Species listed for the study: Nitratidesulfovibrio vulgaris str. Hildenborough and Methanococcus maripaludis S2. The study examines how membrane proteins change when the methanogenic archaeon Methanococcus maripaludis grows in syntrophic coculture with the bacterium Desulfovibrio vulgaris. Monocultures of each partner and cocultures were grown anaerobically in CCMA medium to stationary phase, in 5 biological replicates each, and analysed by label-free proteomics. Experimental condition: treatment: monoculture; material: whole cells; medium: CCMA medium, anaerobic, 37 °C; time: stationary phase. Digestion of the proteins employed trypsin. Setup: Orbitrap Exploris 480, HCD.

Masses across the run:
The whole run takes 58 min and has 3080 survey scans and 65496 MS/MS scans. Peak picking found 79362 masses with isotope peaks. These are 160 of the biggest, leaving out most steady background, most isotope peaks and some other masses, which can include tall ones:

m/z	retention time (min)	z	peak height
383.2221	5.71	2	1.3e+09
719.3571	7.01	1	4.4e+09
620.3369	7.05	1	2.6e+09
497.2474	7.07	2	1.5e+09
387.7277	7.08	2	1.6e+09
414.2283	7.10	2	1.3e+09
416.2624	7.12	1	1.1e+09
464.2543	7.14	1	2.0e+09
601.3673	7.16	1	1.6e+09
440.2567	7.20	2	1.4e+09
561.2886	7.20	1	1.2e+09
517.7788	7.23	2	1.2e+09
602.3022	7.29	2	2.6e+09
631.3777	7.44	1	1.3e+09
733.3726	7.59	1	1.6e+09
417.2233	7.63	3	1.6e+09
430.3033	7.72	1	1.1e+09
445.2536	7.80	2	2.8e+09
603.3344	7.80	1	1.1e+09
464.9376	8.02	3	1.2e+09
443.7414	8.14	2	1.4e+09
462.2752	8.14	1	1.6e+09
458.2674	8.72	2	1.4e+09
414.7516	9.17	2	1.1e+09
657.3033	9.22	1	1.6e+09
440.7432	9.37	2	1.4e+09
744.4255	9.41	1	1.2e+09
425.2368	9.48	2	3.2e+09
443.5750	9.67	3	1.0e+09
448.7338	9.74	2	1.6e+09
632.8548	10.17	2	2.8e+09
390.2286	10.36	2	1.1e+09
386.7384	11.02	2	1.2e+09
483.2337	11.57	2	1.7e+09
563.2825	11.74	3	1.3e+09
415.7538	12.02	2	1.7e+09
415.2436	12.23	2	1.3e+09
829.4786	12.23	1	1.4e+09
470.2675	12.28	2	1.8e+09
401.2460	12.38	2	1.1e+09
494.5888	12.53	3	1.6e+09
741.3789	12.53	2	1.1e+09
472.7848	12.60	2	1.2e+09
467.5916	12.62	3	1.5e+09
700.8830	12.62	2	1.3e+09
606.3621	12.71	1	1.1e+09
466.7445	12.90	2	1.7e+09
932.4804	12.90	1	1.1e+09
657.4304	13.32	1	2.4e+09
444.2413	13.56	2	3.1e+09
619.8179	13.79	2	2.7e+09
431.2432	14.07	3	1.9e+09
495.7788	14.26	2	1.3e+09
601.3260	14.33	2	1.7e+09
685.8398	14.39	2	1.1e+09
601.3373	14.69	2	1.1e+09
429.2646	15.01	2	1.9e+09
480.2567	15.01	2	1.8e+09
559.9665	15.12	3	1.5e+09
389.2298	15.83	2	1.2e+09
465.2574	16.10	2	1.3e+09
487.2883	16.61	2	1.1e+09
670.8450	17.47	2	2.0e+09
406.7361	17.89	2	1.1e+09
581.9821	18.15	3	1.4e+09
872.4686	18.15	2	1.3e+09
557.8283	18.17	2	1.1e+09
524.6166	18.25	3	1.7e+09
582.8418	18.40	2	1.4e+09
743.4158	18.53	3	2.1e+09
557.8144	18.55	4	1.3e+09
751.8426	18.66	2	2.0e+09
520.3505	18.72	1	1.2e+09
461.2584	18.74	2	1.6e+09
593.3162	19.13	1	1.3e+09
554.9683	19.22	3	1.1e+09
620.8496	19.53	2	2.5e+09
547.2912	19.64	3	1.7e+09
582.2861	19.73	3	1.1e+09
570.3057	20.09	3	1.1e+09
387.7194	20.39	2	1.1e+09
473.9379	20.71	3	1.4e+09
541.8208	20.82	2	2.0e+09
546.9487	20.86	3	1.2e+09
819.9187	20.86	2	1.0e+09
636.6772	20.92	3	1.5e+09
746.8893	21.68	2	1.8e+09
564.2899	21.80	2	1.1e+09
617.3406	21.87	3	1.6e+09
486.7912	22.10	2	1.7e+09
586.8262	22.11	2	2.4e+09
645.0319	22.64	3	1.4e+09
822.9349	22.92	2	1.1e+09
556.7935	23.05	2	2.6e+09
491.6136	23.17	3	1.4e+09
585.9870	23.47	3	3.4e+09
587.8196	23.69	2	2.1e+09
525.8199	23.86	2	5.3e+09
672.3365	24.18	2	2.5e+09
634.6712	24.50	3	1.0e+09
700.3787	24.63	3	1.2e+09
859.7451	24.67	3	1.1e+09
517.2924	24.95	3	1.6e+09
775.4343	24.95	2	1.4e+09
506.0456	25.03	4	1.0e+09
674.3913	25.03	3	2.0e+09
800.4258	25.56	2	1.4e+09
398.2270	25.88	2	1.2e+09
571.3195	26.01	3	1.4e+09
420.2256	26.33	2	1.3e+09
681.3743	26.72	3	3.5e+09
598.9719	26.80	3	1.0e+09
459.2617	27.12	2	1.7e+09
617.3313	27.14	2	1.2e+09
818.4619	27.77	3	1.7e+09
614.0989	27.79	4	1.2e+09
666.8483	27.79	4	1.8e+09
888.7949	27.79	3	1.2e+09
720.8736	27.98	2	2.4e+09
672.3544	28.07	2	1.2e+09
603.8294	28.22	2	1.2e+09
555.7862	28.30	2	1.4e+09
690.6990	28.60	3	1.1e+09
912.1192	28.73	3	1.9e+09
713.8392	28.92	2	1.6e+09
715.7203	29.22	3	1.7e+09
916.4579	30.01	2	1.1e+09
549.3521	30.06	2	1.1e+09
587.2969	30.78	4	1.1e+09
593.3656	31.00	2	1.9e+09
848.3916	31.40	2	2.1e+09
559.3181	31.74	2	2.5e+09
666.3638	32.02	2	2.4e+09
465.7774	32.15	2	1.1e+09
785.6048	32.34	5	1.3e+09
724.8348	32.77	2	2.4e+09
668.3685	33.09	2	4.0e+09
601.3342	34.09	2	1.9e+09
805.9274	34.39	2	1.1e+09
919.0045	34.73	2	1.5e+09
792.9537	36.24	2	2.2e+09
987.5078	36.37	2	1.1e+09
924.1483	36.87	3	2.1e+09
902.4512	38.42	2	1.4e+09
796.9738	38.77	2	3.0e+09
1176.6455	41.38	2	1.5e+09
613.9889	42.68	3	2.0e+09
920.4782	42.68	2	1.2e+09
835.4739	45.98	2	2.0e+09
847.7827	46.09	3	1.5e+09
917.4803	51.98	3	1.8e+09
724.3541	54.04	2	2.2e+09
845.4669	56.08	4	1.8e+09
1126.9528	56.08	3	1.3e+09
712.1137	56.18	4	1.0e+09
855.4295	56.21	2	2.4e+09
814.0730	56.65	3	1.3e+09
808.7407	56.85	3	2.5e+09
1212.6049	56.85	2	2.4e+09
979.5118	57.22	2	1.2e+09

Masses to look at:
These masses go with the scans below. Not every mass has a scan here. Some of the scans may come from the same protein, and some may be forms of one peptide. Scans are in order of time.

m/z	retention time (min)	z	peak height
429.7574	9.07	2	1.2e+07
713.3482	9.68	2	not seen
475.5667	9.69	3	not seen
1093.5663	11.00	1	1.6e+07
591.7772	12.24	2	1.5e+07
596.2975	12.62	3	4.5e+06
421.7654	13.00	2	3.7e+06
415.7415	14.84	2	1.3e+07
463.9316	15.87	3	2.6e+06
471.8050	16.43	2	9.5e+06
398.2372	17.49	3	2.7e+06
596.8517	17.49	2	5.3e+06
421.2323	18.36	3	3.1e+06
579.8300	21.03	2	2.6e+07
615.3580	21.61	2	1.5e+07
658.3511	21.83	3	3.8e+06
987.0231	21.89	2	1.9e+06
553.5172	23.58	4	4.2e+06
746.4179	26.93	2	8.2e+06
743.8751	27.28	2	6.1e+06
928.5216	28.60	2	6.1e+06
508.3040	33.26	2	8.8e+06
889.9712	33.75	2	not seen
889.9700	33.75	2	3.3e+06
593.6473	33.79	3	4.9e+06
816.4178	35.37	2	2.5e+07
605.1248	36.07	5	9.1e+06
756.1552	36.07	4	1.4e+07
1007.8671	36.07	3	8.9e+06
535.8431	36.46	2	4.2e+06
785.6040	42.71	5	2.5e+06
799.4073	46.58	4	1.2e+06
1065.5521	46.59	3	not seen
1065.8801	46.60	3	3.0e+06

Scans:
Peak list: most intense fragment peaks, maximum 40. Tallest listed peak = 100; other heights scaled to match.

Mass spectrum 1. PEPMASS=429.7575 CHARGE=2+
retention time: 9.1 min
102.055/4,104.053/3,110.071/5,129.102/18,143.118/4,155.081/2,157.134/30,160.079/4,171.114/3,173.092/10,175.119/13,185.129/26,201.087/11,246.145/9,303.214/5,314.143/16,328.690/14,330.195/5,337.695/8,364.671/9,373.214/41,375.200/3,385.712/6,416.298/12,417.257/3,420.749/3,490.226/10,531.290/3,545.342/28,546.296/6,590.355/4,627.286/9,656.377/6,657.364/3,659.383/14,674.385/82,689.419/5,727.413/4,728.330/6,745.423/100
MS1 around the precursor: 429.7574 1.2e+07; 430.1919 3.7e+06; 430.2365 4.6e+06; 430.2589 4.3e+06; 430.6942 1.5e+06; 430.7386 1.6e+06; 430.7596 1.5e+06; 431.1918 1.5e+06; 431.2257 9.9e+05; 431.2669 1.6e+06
Best match: IAEELKR (80%)
Fragment ions: 102.055 immonium E, 157.134 a2, 173.092 internal-AE-28, 175.119 y1, 185.129 b2, 201.087 internal-AE, 303.214 y2, 328.690 y5-18(2+), 337.695 y5(2+), 373.214 y6(2+), 416.298 y3, 420.749 prec-18(2+), 545.342 y4, 656.377 y5-18, 657.364 y5-17, 674.385 y5, 727.413 y6-18, 745.423 y6

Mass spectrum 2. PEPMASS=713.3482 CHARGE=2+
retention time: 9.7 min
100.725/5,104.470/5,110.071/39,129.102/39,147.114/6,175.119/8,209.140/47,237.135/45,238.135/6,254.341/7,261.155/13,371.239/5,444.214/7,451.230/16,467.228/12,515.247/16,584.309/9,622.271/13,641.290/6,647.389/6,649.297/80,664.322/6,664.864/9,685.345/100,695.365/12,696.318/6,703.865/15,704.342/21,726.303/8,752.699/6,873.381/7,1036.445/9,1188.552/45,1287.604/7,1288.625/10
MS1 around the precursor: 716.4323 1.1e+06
Best match: HVSEGSEFYKNK picked at isotope +1 (99%)
Protein: Coenzyme F390 synthetase (MMP0314, Q6M0F7)
Fragment ions: 110.071 immonium H, 129.102 y1-18, 147.114 y1, 209.140 a2, 237.135 b2, 261.155 y2, 371.239 y3-18, 704.342 prec-17(2+), 726.303 b7, 873.381 b8, 1036.445 b9, 1188.552 y10, 1287.604 y11

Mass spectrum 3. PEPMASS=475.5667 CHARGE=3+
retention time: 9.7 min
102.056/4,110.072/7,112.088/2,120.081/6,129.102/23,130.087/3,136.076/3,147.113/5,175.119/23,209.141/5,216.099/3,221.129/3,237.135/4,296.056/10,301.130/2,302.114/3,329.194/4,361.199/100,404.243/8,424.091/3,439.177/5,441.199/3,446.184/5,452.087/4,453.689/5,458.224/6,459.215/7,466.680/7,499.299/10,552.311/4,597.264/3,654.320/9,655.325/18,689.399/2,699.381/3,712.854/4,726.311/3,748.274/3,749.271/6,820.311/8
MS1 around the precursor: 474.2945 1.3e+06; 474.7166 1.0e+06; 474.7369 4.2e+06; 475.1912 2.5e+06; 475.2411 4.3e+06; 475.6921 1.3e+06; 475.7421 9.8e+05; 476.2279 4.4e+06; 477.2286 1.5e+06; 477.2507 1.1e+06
Best match: HVSEGSEFYKNK (99%)
Protein: Coenzyme F390 synthetase (MMP0314, Q6M0F7)
Fragment ions: 102.056 immonium E, 110.072 immonium H, 120.081 immonium F, 129.102 y1-18, 130.087 y1-17, 136.076 immonium Y, 147.113 y1, 209.141 a2, 237.135 b2, 458.224 y7(2+), 552.311 y4, 597.264 b6, 699.381 y5, 726.311 b7

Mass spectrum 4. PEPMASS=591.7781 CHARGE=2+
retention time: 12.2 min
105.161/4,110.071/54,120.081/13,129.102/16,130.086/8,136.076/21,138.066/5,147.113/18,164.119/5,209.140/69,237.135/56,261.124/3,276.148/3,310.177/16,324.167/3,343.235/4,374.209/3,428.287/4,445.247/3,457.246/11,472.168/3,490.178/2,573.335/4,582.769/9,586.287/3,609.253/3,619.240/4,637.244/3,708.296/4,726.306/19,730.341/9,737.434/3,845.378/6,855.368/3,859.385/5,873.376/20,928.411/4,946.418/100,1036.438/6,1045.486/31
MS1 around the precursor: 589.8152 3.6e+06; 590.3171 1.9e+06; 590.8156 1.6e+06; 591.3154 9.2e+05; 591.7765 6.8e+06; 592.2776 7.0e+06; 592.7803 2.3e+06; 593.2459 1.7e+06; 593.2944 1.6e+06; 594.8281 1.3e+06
Compared with scan 3, this peptide measures about 242.14 Da lighter. Recurring here: that scan's b2, b7 and y1. Moved by the same mass: scan 3's y4 to 310.177 (y2 here), y5 to 457.246 (y3 here).
Best match: HVSEGSEFYK (99%)
Protein: Coenzyme F390 synthetase (MMP0314, Q6M0F7)
Fragment ions: 110.071 immonium H, 120.081 immonium F, 129.102 y1-18, 130.086 y1-17, 136.076 immonium Y, 147.113 y1, 209.140 a2, 237.135 b2, 310.177 y2, 324.167 b3, 457.246 y3, 582.769 prec-18(2+), 586.287 y4, 708.296 b7-18, 726.306 b7, 730.341 y6, 845.378 a8, 855.368 b8-18, 859.385 y7, 873.376 b8, 928.411 y8-18, 946.418 y8, 1036.438 b9, 1045.486 y9

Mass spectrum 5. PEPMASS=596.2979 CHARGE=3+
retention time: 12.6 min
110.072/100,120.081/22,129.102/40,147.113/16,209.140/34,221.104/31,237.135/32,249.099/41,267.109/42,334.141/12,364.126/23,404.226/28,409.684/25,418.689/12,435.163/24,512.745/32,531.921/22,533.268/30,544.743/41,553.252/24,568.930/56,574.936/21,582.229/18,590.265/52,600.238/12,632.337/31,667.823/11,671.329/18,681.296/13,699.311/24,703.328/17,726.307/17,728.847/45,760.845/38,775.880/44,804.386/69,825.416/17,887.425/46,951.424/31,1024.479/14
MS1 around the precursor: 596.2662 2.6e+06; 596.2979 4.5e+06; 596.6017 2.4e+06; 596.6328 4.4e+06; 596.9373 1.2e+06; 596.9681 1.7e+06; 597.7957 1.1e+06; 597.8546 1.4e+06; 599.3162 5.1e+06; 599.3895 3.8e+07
Compared with scan 3, the neutral mass is about 362.19 Da heavier. Shared peaks include scan 3's b2, b7 and y1.
Best match: HVSEGSEFYKNKFSK (90%)
Protein: Coenzyme F390 synthetase (MMP0314, Q6M0F7)
Fragment ions: 110.072 immonium H, 120.081 immonium F, 129.102 y1-18, 147.113 y1, 209.140 a2, 237.135 b2, 726.307 b7, 775.880 y13(2+), 825.416 y14(2+)
Likely co-fragmented peptide: EHDAFVHM(+15.99)GDVEGATR (3+, m/z 596.27): 267.109 b2, 404.226 y4, 533.268 y5, 600.238 b5, 632.337 y6, 699.311 b6, 804.386 y8, 951.424 y9

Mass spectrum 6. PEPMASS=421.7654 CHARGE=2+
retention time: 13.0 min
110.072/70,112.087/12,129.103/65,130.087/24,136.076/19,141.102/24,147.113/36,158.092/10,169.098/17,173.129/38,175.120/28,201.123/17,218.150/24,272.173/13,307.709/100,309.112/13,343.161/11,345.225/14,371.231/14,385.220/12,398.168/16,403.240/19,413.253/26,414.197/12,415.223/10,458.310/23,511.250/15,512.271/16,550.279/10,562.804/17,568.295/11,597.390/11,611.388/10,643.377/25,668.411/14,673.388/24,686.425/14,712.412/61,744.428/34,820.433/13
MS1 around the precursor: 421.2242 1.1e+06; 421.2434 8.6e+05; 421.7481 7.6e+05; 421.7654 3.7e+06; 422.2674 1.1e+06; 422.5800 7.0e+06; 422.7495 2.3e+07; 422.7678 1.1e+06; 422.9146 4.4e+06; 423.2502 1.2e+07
Best match: IDRILGR (85%)
Protein: Coenzyme F390 synthetase (MMP0314, Q6M0F7)
Fragment ions: 112.087 immonium R-17, 158.092 y1-17, 175.120 y1, 201.123 a2, 307.709 y5(2+), 345.225 y3, 385.220 b3, 413.253 prec-17(2+), 458.310 y4, 597.390 y5-17, 611.388 b5, 668.411 b6, 712.412 y6-17

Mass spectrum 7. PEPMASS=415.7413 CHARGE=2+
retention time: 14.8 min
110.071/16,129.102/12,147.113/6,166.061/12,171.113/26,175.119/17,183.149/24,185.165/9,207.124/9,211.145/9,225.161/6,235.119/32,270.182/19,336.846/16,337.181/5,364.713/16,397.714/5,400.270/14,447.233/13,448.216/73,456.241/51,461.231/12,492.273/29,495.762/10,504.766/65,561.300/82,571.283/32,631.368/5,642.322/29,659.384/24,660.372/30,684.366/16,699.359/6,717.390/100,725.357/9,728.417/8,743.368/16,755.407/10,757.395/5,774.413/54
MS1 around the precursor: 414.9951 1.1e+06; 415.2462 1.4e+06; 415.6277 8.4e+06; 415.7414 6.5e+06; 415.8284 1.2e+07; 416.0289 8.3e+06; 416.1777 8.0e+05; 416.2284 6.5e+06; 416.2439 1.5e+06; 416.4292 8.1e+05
Best match: IGVIGSER (90%)
Protein: Coenzyme F390 synthetase (MMP0314, Q6M0F7)
Fragment ions: 171.113 b2, 175.119 y1, 270.182 b3, 448.216 y4, 561.300 y5, 660.372 y6, 717.390 y7
Likely co-fragmented peptide: IGRIEDATPIPHDGTTPKR (5+, m/z 415.63): 400.270 y3, 659.384 y6, 684.366 b6, 755.407 b7, 774.413 y7

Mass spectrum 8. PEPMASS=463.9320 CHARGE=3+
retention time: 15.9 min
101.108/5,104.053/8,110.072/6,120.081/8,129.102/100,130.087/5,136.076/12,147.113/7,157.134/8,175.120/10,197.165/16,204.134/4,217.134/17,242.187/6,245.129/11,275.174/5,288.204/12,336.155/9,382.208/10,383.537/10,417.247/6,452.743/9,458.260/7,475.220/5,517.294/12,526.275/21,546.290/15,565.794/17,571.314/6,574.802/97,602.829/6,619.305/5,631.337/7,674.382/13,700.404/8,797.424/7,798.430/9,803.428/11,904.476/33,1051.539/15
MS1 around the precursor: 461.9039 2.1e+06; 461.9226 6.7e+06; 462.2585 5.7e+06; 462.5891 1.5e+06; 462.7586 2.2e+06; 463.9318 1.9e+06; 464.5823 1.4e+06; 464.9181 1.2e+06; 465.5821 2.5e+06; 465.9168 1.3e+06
Best match: KIPFTEKEELR (99%)
Protein: Coenzyme F390 synthetase (MMP0314, Q6M0F7)
Fragment ions: 101.108 a1, 120.081 immonium F, 175.120 y1, 217.134 internal-PF-28, 242.187 b2, 245.129 internal-PF, 288.204 y2, 383.537 y9(3+), 417.247 y3, 452.743 y7(2+), 458.260 prec-17(3+), 475.220 internal-PFTE, 526.275 y8(2+), 546.290 y4, 565.794 y9-18(2+), 574.802 y9(2+), 631.337 y10(2+), 674.382 y5, 803.428 y6, 904.476 y7, 1051.539 y8

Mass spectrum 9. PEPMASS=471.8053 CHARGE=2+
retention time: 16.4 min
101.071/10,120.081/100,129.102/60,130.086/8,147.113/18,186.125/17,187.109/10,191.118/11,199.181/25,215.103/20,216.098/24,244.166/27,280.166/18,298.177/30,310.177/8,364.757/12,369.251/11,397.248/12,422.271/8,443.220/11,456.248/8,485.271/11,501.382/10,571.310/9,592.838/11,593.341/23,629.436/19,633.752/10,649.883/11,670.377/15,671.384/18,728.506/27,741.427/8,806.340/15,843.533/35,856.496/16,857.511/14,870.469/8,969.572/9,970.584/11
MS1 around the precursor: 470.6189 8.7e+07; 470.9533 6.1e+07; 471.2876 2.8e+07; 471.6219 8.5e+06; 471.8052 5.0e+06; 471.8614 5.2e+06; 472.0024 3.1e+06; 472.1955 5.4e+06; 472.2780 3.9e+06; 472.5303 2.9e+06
Best match: no reliable match

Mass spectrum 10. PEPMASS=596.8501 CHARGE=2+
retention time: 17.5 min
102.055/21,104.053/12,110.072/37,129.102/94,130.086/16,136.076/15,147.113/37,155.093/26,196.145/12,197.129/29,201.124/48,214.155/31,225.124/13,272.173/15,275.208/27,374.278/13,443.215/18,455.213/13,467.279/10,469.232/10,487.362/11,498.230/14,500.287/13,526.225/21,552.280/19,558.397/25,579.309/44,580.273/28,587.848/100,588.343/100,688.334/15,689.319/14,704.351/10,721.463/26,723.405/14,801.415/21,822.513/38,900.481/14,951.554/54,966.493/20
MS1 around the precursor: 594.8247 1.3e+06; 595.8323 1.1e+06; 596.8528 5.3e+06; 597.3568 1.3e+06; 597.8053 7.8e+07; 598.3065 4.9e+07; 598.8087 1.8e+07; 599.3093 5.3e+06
Best match: QLETYALVKK (99%)
Protein: Coenzyme F390 synthetase (MMP0314, Q6M0F7)
Fragment ions: 102.055 immonium E, 129.102 y1-18, 130.086 y1-17, 136.076 immonium Y, 147.113 y1, 214.155 a2, 225.124 b2-17, 275.208 y2, 374.278 y3, 455.213 b4-17, 467.279 y8-18(2+), 487.362 y4, 558.397 y5, 587.848 prec-18(2+), 588.343 prec-17(2+), 688.334 b6-18, 689.319 b6-17, 721.463 y6, 801.415 b7-18, 822.513 y7, 900.481 b8-18, 951.554 y8

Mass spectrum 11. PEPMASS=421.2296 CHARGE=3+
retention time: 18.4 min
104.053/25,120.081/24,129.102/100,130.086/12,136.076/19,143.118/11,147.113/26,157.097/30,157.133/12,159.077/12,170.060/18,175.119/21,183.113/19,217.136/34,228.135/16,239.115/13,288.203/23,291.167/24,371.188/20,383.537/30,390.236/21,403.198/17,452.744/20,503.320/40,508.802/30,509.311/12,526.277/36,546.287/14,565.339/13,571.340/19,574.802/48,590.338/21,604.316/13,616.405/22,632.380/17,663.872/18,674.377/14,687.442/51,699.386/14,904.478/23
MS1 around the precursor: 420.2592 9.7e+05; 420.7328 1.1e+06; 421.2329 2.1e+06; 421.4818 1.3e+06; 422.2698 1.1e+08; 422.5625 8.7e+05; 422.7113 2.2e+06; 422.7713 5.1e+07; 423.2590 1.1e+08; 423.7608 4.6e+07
Relative to scan 8, the neutral mass is about 128.11 Da lighter. Recurring here: that scan's y2, y4, y5, y7, y7(2+), y8(2+), y9(2+) and y9(3+).
Best match: IPFTEKEELR (90%)
Protein: Coenzyme F390 synthetase (MMP0314, Q6M0F7)
Fragment ions: 120.081 immonium F, 175.119 y1, 288.203 y2, 383.537 y9(3+), 452.744 y7(2+), 526.277 y8(2+), 546.287 y4, 574.802 y9(2+), 674.377 y5, 904.478 y7

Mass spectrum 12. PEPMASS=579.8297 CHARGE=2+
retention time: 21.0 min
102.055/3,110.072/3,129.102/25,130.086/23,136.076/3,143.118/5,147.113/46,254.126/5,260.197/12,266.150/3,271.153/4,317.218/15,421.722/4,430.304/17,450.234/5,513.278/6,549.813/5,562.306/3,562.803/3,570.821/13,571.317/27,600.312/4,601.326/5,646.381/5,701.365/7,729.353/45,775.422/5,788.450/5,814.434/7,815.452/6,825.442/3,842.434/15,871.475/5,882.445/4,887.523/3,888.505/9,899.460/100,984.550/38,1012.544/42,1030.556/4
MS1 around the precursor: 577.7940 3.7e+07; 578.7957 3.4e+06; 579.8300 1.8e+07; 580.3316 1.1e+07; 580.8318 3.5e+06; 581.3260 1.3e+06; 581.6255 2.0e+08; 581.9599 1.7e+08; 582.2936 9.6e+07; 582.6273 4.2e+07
Best match: NRIESELGIK (99%)
Protein: Coenzyme F390 synthetase (MMP0314, Q6M0F7)
Fragment ions: 102.055 immonium E, 129.102 y1-18, 130.086 y1-17, 147.113 y1, 254.126 b2-17, 260.197 y2, 271.153 b2, 317.218 y3, 421.722 b7(2+), 430.304 y4, 450.234 b8(2+), 513.278 b4, 570.821 prec-18(2+), 571.317 prec-17(2+), 600.312 b5, 646.381 y6, 729.353 b6, 775.422 y7, 842.434 b7, 871.475 y8-17, 888.505 y8, 899.460 b8, 984.550 a9, 1012.544 b9

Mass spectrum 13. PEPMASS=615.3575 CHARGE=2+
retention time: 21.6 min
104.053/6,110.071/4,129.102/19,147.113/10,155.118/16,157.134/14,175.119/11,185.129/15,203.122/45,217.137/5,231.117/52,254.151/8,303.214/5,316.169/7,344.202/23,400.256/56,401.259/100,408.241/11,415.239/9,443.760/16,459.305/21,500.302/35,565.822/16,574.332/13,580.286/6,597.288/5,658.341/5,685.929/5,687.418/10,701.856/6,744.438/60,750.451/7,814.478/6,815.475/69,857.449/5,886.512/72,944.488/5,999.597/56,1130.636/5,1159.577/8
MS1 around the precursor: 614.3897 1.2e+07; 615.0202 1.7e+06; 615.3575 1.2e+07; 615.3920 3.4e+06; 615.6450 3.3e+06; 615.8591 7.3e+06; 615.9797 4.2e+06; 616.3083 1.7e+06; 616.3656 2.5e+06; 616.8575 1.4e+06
Best match: none found

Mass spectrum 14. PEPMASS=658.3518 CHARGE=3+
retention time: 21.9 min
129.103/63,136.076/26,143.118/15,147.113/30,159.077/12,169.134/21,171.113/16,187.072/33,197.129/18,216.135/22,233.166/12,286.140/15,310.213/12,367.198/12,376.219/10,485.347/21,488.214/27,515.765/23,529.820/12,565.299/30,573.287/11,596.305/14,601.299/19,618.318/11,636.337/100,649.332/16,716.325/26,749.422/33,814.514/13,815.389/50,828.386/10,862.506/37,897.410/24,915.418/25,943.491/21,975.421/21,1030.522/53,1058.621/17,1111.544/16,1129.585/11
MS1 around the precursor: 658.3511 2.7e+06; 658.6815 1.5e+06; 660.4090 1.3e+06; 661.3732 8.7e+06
Best match: IHSSSGTTGSPVIIPYTQK (90%)
Protein: Coenzyme F390 synthetase (MMP0314, Q6M0F7)
Fragment ions: 129.103 y1-18, 136.076 immonium Y, 147.113 y1, 310.213 internal-PVI, 376.219 y3, 529.820 y9(2+), 636.337 y5, 749.422 y6, 828.386 b9, 862.506 y7, 897.410 b10-18, 915.418 b10, 1058.621 y9, 1111.544 b12

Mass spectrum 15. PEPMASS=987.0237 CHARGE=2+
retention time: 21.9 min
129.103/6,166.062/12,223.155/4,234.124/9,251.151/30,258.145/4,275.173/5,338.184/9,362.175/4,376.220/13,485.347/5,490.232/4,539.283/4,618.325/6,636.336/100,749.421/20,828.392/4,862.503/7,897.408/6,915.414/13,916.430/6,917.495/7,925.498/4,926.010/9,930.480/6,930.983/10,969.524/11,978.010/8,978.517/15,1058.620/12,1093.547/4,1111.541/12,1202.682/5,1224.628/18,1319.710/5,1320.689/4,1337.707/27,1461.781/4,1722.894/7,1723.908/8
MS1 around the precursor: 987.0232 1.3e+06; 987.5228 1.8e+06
The same neutral mass as scan 14, in a different charge state and at about the same time. Recurring here: scan 14's b9, b10, b12, y3, y5, y6, y7 and y9.
Best match: IHSSSGTTGSPVIIPYTQK (99%)
Protein: Coenzyme F390 synthetase (MMP0314, Q6M0F7)
Fragment ions: 129.103 y1-18, 223.155 a2, 251.151 b2, 258.145 y2-17, 275.173 y2, 338.184 b3, 376.220 y3, 490.232 internal-PYTQ, 539.283 y4, 618.325 y5-18, 636.336 y5, 749.421 y6, 828.392 b9, 862.503 y7, 897.408 b10-18, 915.414 b10, 930.480 y18(2+), 930.983 y18(2+) M+1, 978.010 prec-18(2+), 978.517 prec-17(2+), 1058.620 y9, 1111.541 b12, 1202.682 y11, 1224.628 b13, 1319.710 b14-18, 1337.707 b14, 1722.894 y17, 1723.908 y17 M+1

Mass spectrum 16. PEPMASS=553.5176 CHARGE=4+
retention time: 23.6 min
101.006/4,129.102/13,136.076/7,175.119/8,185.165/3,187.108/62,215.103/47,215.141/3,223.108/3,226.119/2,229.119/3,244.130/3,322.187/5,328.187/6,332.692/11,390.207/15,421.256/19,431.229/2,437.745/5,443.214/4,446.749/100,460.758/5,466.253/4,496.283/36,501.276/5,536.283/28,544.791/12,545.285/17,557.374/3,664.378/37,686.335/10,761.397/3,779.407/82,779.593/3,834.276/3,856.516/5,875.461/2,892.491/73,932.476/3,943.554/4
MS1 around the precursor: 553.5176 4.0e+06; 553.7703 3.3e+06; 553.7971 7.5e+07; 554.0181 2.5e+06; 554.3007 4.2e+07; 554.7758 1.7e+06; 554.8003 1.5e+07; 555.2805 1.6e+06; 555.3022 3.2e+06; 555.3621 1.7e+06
Best match: no peptide assigned
Some peaks fit a peptide that may have been co-isolated: DVLDKDVFR (2+, m/z 553.80): 175.119 y1, 215.103 b2, 322.187 y2, 328.187 b3, 421.256 y3, 443.214 b4, 536.283 y4, 664.378 y5, 686.335 b6, 779.407 y6, 892.491 y7, 932.476 b8

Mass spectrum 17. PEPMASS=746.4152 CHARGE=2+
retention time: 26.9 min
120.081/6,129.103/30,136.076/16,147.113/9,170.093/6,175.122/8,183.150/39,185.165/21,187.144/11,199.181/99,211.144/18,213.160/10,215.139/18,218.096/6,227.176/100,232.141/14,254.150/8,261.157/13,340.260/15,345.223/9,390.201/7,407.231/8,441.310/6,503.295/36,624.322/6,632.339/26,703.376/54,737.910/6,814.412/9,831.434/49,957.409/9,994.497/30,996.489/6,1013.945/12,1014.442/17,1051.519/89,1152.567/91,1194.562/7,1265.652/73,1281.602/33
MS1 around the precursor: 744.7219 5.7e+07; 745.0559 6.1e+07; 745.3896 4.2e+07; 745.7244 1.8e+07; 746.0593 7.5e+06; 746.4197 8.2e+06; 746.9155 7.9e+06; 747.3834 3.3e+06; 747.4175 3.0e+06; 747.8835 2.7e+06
Best match: IILTGYQAEGTIGR (99%)
Protein: Beta-lactamase-like:ATP/GTP-binding site motif A (P-loop) (MMP1381, Q6LXH0)
Fragment ions: 136.076 immonium Y, 175.122 y1, 187.144 internal-LT-28, 199.181 a2, 215.139 internal-LT, 227.176 b2, 232.141 y2, 340.260 b3, 345.223 y3, 441.310 b4, 503.295 y5, 624.322 y12-18(2+), 632.339 y6, 703.376 y7, 814.412 y8-17, 831.434 y8, 994.497 y9, 1051.519 y10, 1152.567 y11, 1265.652 y12

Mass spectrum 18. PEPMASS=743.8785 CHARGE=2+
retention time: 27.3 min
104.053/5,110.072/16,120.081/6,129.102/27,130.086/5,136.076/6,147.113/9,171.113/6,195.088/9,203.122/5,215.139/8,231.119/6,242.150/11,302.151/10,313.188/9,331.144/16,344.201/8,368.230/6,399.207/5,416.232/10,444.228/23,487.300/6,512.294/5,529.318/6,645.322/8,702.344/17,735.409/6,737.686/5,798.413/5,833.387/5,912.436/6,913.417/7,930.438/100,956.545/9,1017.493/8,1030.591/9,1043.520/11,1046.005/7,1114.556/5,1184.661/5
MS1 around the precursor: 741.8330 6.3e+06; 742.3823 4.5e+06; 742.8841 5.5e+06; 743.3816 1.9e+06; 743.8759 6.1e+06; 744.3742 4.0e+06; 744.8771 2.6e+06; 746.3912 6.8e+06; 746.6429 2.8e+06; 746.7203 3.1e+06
Best match: LGAMAIPMGPGNTEK (99%)
Protein: Coenzyme F390 synthetase (MMP0314, Q6M0F7)
Fragment ions: 104.053 immonium M, 129.102 y1-18, 130.086 y1-17, 147.113 y1, 171.113 b2, 242.150 b3, 331.144 internal-GAMA, 399.207 internal-IPMG, 416.232 a5, 444.228 b5, 645.322 y6, 702.344 y7, 833.387 y8, 913.417 y9-17, 930.438 y9, 1043.520 y10, 1114.556 y11

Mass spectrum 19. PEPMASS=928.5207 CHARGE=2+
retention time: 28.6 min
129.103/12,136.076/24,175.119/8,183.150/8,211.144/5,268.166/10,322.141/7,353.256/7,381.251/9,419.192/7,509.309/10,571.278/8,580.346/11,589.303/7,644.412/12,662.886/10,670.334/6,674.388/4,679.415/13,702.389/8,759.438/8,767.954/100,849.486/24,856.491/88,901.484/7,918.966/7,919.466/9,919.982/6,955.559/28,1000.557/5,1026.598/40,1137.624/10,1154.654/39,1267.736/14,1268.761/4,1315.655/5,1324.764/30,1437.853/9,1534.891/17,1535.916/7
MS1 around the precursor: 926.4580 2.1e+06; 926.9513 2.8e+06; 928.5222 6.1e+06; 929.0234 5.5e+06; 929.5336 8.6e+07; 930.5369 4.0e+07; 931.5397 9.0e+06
Best match: SAYPLGLQAVPDEKIVR (99%)
Protein: Coenzyme F390 synthetase (MMP0314, Q6M0F7)
Fragment ions: 136.076 immonium Y, 175.119 y1, 183.150 internal-PL-28, 211.144 internal-PL, 268.166 internal-PLG, 322.141 b3, 381.251 internal-PLGL, 419.192 b4, 509.309 internal-PLGLQ, 580.346 internal-PLGLQA, 589.303 b6, 644.412 y5, 662.886 y12(2+), 674.388 a7, 702.389 b7, 759.438 y6, 767.954 y14(2+), 849.486 y15(2+), 856.491 y7, 901.484 b9, 955.559 y8, 1000.557 b10, 1026.598 y9, 1137.624 y10-17, 1154.654 y10, 1267.736 y11, 1324.764 y12, 1437.853 y13, 1534.891 y14

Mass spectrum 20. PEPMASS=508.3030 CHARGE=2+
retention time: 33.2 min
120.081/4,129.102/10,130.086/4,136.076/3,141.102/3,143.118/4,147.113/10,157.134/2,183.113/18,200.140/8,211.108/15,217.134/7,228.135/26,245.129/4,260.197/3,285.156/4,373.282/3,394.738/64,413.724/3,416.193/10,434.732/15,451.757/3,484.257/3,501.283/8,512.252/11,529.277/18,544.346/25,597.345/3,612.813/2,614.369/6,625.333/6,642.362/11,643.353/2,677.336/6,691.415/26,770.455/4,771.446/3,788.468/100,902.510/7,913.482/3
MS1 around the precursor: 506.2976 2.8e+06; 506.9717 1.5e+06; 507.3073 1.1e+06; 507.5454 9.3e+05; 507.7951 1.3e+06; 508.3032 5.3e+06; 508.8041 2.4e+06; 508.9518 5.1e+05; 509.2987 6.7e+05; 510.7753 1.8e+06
Best match: INPFGNLIK (99%)
Protein: Beta-lactamase-like:ATP/GTP-binding site motif A (P-loop) (MMP1381, Q6LXH0)
Fragment ions: 120.081 immonium F, 129.102 y1-18, 130.086 y1-17, 147.113 y1, 200.140 a2, 211.108 b2-17, 217.134 internal-PF-28, 228.135 b2, 245.129 internal-PF, 260.197 y2, 285.156 internal-GNL, 373.282 y3, 394.738 y7(2+), 416.193 internal-NPFG, 451.757 y8(2+), 501.283 a5, 512.252 b5-17, 529.277 b5, 544.346 y5, 642.362 internal-PFGNLI, 691.415 y6, 771.446 y7-17, 788.468 y7, 902.510 y8

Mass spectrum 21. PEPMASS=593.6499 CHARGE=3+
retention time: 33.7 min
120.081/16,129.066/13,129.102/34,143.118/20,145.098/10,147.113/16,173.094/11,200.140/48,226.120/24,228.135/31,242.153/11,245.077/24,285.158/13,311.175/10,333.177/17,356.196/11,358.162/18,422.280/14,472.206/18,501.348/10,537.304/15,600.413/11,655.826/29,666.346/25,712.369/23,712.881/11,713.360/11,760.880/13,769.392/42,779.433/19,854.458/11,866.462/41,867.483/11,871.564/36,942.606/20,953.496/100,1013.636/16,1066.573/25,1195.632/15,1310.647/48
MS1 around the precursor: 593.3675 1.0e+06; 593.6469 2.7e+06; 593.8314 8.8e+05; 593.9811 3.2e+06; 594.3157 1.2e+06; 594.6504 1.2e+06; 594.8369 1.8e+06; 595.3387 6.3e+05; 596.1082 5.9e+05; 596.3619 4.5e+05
Best match: AGINIDEISSLEDFKK (99%)
Protein: Coenzyme F390 synthetase (MMP0314, Q6M0F7)
Fragment ions: 120.081 immonium F, 129.066 b2, 129.102 y1-18, 147.113 y1, 200.140 internal-IN-28, 228.135 internal-IN, 242.153 b3, 245.077 internal-DE, 285.158 internal-GIN, 356.196 b4, 358.162 internal-IDE, 422.280 y3, 472.206 internal-NIDE, 537.304 y4, 655.826 y11(2+), 666.346 y5, 712.369 y12(2+), 713.360 b7, 760.880 y13-17(2+), 769.392 y13(2+), 779.433 y6, 854.458 y15(2+), 866.462 y7, 953.496 y8, 1066.573 y9, 1195.632 y10, 1310.647 y11

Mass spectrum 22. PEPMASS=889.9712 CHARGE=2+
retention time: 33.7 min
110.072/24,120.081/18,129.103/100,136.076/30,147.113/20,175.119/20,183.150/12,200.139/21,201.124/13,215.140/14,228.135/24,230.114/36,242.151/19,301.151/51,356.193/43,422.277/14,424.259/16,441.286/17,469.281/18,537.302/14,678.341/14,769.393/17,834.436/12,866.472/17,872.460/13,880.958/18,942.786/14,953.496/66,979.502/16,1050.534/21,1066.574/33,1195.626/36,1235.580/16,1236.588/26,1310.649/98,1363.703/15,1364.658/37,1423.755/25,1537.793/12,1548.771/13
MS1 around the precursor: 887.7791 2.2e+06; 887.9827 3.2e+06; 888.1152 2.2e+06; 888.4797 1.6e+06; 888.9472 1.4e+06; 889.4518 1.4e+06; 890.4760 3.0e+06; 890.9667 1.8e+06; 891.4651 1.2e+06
Same neutral mass as scan 21, in a different charge state and at about the same time. Recurring here: scan 21's y3, y4, y7, y8, y9, y10, y11 and y13(2+).
Best match: AGINIDEISSLEDFKK (99%)
Protein: Coenzyme F390 synthetase (MMP0314, Q6M0F7)
Fragment ions: 120.081 immonium F, 129.103 y1-18, 147.113 y1, 200.139 internal-IN-28, 201.124 internal-IS, 228.135 internal-IN, 242.151 b3, 356.193 b4, 422.277 y3, 441.286 a5, 469.281 b5, 537.302 y4, 769.393 y13(2+), 866.472 y7, 880.958 prec-18(2+), 953.496 y8, 1066.574 y9, 1195.626 y10, 1310.649 y11, 1423.755 y12, 1537.793 y13

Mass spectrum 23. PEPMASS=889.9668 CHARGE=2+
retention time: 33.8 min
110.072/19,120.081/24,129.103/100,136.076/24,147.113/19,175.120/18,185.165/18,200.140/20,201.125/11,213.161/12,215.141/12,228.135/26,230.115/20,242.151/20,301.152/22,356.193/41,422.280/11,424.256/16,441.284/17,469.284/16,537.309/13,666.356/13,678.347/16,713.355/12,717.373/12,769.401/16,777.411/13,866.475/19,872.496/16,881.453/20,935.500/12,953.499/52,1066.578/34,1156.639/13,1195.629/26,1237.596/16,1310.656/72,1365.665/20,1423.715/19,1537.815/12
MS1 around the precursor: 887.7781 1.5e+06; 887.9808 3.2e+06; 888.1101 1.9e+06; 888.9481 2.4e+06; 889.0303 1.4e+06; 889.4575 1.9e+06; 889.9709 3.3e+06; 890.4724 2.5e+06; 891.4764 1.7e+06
The same precursor as scan 22 and at about the same time. The peaks in common include scan 22's y4, y7, y8, y9, y10, y11, y13 and y13(2+).
Best match: AGINIDEISSLEDFKK (99%)
Protein: Coenzyme F390 synthetase (MMP0314, Q6M0F7)
Fragment ions: 120.081 immonium F, 129.103 y1-18, 147.113 y1, 200.140 internal-IN-28, 201.125 internal-IS, 228.135 internal-IN, 242.151 b3, 356.193 b4, 422.280 y3, 441.284 a5, 469.284 b5, 537.309 y4, 666.356 y5, 713.355 b7, 769.401 y13(2+), 866.475 y7, 881.453 prec-17(2+), 935.500 y8-18, 953.499 y8, 1066.578 y9, 1195.629 y10, 1310.656 y11, 1423.715 y12, 1537.815 y13

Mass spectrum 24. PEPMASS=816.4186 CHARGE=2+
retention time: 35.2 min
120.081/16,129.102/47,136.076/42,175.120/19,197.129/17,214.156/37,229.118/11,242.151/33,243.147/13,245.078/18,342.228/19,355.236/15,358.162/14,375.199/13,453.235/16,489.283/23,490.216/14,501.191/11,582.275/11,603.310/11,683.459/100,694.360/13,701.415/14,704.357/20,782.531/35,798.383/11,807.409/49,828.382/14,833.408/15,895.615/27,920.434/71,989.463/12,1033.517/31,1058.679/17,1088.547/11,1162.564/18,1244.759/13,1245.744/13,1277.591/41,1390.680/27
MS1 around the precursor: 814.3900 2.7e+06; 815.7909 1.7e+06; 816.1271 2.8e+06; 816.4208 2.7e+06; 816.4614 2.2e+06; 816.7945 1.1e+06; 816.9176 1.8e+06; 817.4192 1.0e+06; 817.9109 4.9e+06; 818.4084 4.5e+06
Best match: QLIDEISETIDNGGK (90%)
Protein: Beta-lactamase-like:ATP/GTP-binding site motif A (P-loop) (MMP1381, Q6LXH0)
Fragment ions: 129.102 y1-18, 214.156 a2, 229.118 internal-ID, 242.151 b2, 243.147 y3-18, 245.078 internal-DE, 355.236 b3, 358.162 internal-IDE, 375.199 y4, 453.235 b4-17, 582.275 b5-17, 603.310 y6, 704.357 y7, 807.409 prec-18(2+), 833.408 y8, 920.434 y9, 1033.517 y10, 1162.564 y11, 1277.591 y12, 1390.680 y13

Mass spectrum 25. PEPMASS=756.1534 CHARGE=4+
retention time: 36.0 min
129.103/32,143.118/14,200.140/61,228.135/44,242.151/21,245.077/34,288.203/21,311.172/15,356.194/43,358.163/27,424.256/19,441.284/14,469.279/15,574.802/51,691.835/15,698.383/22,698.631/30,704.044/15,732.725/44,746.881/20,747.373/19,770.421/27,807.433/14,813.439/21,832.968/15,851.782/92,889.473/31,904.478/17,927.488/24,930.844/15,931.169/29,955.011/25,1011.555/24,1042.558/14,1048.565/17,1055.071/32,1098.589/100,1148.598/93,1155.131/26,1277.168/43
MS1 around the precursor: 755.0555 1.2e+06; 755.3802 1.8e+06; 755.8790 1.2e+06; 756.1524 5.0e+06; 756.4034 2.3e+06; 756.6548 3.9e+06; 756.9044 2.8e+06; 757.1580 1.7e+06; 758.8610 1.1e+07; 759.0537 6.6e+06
Relative to scan 21, the neutral mass is about 1242.66 Da heavier. The peaks in common include scan 21's b3 and b4. Shifted by that mass, divided by the ion's charge: scan 21's y11(2+) to 1277.168 (y21(2+) here).
Best match: AGINIDEISSLEDFKKIPFTEKEELR (99%)
Protein: Coenzyme F390 synthetase (MMP0314, Q6M0F7)
Fragment ions: 200.140 internal-IN-28, 228.135 internal-IN, 242.151 b3, 245.077 internal-DE, 288.203 y2, 356.194 b4, 358.163 internal-IDE, 441.284 a5, 469.279 b5, 574.802 y9(2+), 732.725 y18(3+), 770.421 y19(3+), 813.439 y20(3+), 832.968 y13(2+), 851.782 y21(3+), 889.473 y22(3+), 904.478 y7, 927.488 y23(3+), 955.011 y15(2+), 1011.555 y16(2+), 1055.071 y17(2+), 1098.589 y18(2+), 1148.598 y9, 1155.131 y19(2+), 1277.168 y21(2+)

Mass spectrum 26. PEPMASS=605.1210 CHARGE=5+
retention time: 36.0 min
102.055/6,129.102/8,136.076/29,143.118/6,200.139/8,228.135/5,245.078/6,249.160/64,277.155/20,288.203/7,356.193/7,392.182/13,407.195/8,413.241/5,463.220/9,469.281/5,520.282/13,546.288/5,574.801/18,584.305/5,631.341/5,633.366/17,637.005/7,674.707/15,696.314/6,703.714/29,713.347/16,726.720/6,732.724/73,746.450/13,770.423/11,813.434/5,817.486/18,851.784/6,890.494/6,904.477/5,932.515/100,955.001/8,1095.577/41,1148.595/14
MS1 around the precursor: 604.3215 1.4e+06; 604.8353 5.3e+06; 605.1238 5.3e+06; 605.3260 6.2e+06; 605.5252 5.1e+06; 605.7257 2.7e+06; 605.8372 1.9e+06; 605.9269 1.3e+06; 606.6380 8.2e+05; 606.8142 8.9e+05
Same neutral mass as scan 25, at another charge and at about the same time. Recurring here: that scan's y7, y9, y9(2+), y15(2+), y18(3+), y19(3+), y20(3+) and y21(3+).
Best match: AGINIDEISSLEDFKKIPFTEKEELR (99%)
Protein: Coenzyme F390 synthetase (MMP0314, Q6M0F7)
Fragment ions: 102.055 immonium E, 200.139 internal-IN-28, 228.135 internal-IN, 245.078 internal-DE, 288.203 y2, 356.193 b4, 469.281 b5, 546.288 y4, 574.801 y9(2+), 584.305 b6, 631.341 y10(2+), 637.005 y15(3+), 674.707 y16(3+), 696.314 b7-17, 703.714 y17(3+), 713.347 b7, 732.724 y18(3+), 770.423 y19(3+), 813.434 y20(3+), 851.784 y21(3+), 890.494 y14(2+), 904.477 y7, 955.001 y15(2+), 1095.577 b11-18, 1148.595 y9
Likely co-fragmented peptide: IYDALILMEK (2+, m/z 604.84): 277.155 b2, 392.182 b3, 407.195 y3, 463.220 b4, 520.282 y4, 633.366 y5, 746.450 y6, 817.486 y7, 932.515 y8

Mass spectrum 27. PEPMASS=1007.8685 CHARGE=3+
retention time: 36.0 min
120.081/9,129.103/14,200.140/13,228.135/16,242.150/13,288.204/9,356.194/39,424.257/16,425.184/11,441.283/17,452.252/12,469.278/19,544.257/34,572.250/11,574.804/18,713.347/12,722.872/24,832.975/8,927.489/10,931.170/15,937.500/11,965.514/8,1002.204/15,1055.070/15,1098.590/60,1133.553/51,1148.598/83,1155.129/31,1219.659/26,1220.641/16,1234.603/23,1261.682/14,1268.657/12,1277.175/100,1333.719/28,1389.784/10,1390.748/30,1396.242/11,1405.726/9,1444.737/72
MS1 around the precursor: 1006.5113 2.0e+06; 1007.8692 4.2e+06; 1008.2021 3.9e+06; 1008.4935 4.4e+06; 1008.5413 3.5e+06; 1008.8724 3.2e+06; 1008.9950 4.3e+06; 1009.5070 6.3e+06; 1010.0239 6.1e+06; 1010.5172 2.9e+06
Same neutral mass as scan 25, in a different charge state and at about the same time. Recurring here: scan 25's y9, y9(2+), y13(2+), y17(2+), y18(2+), y19(2+), y21(2+) and y23(3+).
Best match: AGINIDEISSLEDFKKIPFTEKEELR (90%)
Protein: Coenzyme F390 synthetase (MMP0314, Q6M0F7)
Fragment ions: 120.081 immonium F, 200.140 internal-IN-28, 228.135 internal-IN, 242.150 b3, 288.204 y2, 356.194 b4, 441.283 a5, 452.252 b5-17, 469.278 b5, 574.804 y9(2+), 713.347 b7, 832.975 y13(2+), 927.489 y23(3+), 937.500 b17(2+), 1002.204 prec-17(3+), 1055.070 y17(2+), 1098.590 y18(2+), 1148.598 y9, 1155.129 y19(2+), 1219.659 y20(2+), 1261.682 y10, 1268.657 y21-17(2+), 1277.175 y21(2+), 1333.719 y22(2+), 1389.784 y11
Likely co-fragmented peptide: FFGGYPITPSTEIAEGMAK (2+, m/z 1008.50): 572.250 b5, 1133.553 y11, 1234.603 y12, 1444.737 y14

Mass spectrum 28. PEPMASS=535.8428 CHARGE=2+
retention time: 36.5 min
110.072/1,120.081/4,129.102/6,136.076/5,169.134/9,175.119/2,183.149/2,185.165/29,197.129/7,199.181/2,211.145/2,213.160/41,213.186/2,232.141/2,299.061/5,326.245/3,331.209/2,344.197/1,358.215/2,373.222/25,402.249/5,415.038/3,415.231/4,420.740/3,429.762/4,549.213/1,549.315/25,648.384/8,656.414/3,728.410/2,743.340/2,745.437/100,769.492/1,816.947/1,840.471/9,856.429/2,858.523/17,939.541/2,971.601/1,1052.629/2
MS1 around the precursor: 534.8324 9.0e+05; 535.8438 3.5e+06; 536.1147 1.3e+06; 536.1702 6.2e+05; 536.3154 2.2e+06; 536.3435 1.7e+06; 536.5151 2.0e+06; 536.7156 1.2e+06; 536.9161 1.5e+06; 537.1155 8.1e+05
Best match: VIIPVFAVGR (99%)
Protein: Beta-lactamase-like:ATP/GTP-binding site motif A (P-loop) (MMP1381, Q6LXH0)
Fragment ions: 120.081 immonium F, 169.134 internal-PV-28, 175.119 y1, 183.149 internal-IP-28, 185.165 a2, 197.129 internal-PV, 211.145 internal-IP, 213.160 b2, 232.141 y2, 326.245 b3, 331.209 y3, 344.197 internal-PVF, 373.222 y7(2+), 402.249 y4, 429.762 y8(2+), 549.315 y5, 648.384 y6, 728.410 y7-17, 745.437 y7, 858.523 y8, 971.601 y9

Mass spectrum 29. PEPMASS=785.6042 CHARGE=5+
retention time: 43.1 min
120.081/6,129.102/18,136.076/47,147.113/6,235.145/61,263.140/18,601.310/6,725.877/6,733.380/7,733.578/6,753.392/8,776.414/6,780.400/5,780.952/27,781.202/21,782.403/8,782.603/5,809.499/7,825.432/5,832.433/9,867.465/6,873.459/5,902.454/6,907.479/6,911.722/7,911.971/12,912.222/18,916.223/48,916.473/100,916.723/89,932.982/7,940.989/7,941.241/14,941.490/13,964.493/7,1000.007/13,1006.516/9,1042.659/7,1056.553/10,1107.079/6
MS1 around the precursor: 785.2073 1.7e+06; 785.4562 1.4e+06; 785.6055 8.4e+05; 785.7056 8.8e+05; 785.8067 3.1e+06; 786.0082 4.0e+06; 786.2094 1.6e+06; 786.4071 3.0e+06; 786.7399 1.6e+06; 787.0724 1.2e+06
Best match: no reliable match

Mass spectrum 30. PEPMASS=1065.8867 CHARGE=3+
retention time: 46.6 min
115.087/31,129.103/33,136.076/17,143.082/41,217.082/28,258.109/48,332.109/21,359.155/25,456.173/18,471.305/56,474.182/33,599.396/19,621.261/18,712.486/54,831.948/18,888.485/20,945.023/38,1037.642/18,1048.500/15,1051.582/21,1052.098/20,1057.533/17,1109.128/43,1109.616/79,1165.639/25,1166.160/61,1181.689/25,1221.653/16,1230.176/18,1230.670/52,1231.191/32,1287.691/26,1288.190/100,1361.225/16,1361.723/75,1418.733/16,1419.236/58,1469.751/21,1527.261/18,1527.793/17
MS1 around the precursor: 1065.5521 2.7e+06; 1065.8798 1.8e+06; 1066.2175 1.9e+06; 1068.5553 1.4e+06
Best match: AADTDFDEIDTIIIESTYGSPLDIKPARK picked at isotope +1 (99%)
Protein: Beta-lactamase-like:ATP/GTP-binding site motif A (P-loop) (MMP1381, Q6LXH0)
Fragment ions: 115.087 a2, 129.103 y1-18, 136.076 immonium Y, 143.082 b2, 217.082 internal-DT, 258.109 b3, 332.109 internal-DTD, 359.155 b4, 456.173 b5-18, 471.305 y4, 474.182 b5, 599.396 y5, 621.261 b6, 712.486 y6, 1037.642 y9, 1051.582 y19(2+), 1109.128 y20(2+), 1165.639 y21(2+), 1181.689 y11, 1221.653 y22-17(2+), 1230.176 y22(2+), 1230.670 y22(2+) M+1, 1287.691 y23(2+), 1288.190 y23(2+) M+1, 1361.225 y24(2+), 1361.723 y24(2+) M+1, 1418.733 y25(2+), 1419.236 y25(2+) M+1

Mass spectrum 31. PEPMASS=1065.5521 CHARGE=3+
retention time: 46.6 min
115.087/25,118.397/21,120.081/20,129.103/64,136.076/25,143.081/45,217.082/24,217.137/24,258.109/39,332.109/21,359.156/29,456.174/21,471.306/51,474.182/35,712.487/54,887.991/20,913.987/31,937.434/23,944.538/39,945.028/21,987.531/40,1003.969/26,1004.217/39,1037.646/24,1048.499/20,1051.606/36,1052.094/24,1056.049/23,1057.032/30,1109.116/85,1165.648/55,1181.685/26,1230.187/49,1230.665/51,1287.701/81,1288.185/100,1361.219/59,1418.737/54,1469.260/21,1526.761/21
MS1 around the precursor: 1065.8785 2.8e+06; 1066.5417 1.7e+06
Best match: AADTDFDEIDTIIIESTYGSPLDIKPARK (99%)
Protein: Beta-lactamase-like:ATP/GTP-binding site motif A (P-loop) (MMP1381, Q6LXH0)
Fragment ions: 115.087 a2, 120.081 immonium F, 129.103 y1-18, 136.076 immonium Y, 143.081 b2, 217.082 internal-DT, 258.109 b3, 332.109 internal-DTD, 359.156 b4, 456.174 b5-18, 471.306 y4, 474.182 b5, 712.487 y6, 887.991 y16(2+), 944.538 y17(2+), 1037.646 y9, 1051.606 y19(2+), 1109.116 y20(2+), 1165.648 y21(2+), 1181.685 y11, 1230.187 y22(2+), 1287.701 y23(2+), 1361.219 y24(2+), 1418.737 y25(2+), 1469.260 y26(2+), 1526.761 y27(2+)

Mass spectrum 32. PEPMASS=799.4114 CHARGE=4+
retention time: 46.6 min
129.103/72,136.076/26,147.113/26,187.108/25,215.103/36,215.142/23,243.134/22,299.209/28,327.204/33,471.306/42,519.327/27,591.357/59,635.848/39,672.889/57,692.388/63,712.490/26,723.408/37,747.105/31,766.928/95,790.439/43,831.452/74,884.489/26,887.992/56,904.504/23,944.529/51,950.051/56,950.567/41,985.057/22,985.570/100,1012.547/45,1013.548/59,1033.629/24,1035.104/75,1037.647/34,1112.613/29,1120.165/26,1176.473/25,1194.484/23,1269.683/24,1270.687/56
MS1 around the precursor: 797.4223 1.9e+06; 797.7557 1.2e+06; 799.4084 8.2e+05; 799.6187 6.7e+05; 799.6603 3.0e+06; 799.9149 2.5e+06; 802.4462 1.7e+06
Same neutral mass as scan 31, in a different charge state and at about the same time. The peaks in common include scan 31's y4, y6, y9, y16(2+) and y17(2+).
Best match: AADTDFDEIDTIIIESTYGSPLDIKPARK (90%)
Protein: Beta-lactamase-like:ATP/GTP-binding site motif A (P-loop) (MMP1381, Q6LXH0)
Fragment ions: 129.103 y1-18, 136.076 immonium Y, 147.113 y1, 471.306 y4, 519.327 y9(2+), 591.357 y11(2+), 672.889 y12(2+), 712.490 y6, 723.408 y13(2+), 766.928 y14(2+), 831.452 y15(2+), 887.992 y16(2+), 944.529 y17(2+), 1037.647 y9, 1176.473 b11-18, 1194.484 b11

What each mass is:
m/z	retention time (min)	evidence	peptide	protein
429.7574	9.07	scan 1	IAEELKR (uncertain)	-
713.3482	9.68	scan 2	HVSEGSEFYKNK picked at isotope +1	Coenzyme F390 synthetase (Q6M0F7)
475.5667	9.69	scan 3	HVSEGSEFYKNK	Coenzyme F390 synthetase (Q6M0F7)
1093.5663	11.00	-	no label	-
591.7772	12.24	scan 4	HVSEGSEFYK	Coenzyme F390 synthetase (Q6M0F7)
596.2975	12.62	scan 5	HVSEGSEFYKNKFSK	Coenzyme F390 synthetase (Q6M0F7)
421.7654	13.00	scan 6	IDRILGR	Coenzyme F390 synthetase (Q6M0F7)
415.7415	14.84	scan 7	IGVIGSER	Coenzyme F390 synthetase (Q6M0F7)
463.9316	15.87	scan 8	KIPFTEKEELR	Coenzyme F390 synthetase (Q6M0F7)
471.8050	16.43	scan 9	no label	-
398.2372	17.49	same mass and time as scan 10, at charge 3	QLETYALVKK	Coenzyme F390 synthetase (Q6M0F7)
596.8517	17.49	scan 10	QLETYALVKK	Coenzyme F390 synthetase (Q6M0F7)
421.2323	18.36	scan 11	IPFTEKEELR	Coenzyme F390 synthetase (Q6M0F7)
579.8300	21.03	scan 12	NRIESELGIK	Coenzyme F390 synthetase (Q6M0F7)
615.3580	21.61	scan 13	no label	-
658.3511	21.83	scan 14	IHSSSGTTGSPVIIPYTQK	Coenzyme F390 synthetase (Q6M0F7)
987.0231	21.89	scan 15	IHSSSGTTGSPVIIPYTQK	Coenzyme F390 synthetase (Q6M0F7)
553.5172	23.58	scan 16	no label	-
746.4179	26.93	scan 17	IILTGYQAEGTIGR	Beta-lactamase-like:ATP/GTP-binding site motif A (P-loop) (Q6LXH0)
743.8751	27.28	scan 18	LGAMAIPMGPGNTEK	Coenzyme F390 synthetase (Q6M0F7)
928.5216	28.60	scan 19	SAYPLGLQAVPDEKIVR	Coenzyme F390 synthetase (Q6M0F7)
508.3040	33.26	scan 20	INPFGNLIK	Beta-lactamase-like:ATP/GTP-binding site motif A (P-loop) (Q6LXH0)
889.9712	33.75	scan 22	AGINIDEISSLEDFKK	Coenzyme F390 synthetase (Q6M0F7)
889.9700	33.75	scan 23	AGINIDEISSLEDFKK	Coenzyme F390 synthetase (Q6M0F7)
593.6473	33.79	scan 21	AGINIDEISSLEDFKK	Coenzyme F390 synthetase (Q6M0F7)
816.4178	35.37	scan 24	QLIDEISETIDNGGK	Beta-lactamase-like:ATP/GTP-binding site motif A (P-loop) (Q6LXH0)
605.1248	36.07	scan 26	AGINIDEISSLEDFKKIPFTEKEELR	Coenzyme F390 synthetase (Q6M0F7)
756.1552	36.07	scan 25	AGINIDEISSLEDFKKIPFTEKEELR	Coenzyme F390 synthetase (Q6M0F7)
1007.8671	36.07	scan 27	AGINIDEISSLEDFKKIPFTEKEELR	Coenzyme F390 synthetase (Q6M0F7)
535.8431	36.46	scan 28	VIIPVFAVGR	Beta-lactamase-like:ATP/GTP-binding site motif A (P-loop) (Q6LXH0)
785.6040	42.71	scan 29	no label	-
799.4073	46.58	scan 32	AADTDFDEIDTIIIESTYGSPLDIKPARK	Beta-lactamase-like:ATP/GTP-binding site motif A (P-loop) (Q6LXH0)
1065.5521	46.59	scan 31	AADTDFDEIDTIIIESTYGSPLDIKPARK	Beta-lactamase-like:ATP/GTP-binding site motif A (P-loop) (Q6LXH0)
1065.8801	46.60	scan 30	AADTDFDEIDTIIIESTYGSPLDIKPARK picked at isotope +1	Beta-lactamase-like:ATP/GTP-binding site motif A (P-loop) (Q6LXH0)

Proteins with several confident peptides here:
- Scans 2, 3, 4, 5, 6, 7, 8, 10, 11, 12, 14, 15, 18, 19, 21, 22, 23, 25, 26 and 27: 14 peptides of Coenzyme F390 synthetase (MMP0314, Q6M0F7). These scans cover residues 20-29, 33-109, 155-169, 209-216, 223-232 and 322-328 of its 429 residues.
- Scans 17, 20, 24, 28, 30, 31 and 32: 5 peptides of Beta-lactamase-like:ATP/GTP-binding site motif A (P-loop) (MMP1381, Q6LXH0). These scans cover residues 164-192, 197-221, 275-283 and 322-335 of its 422 residues.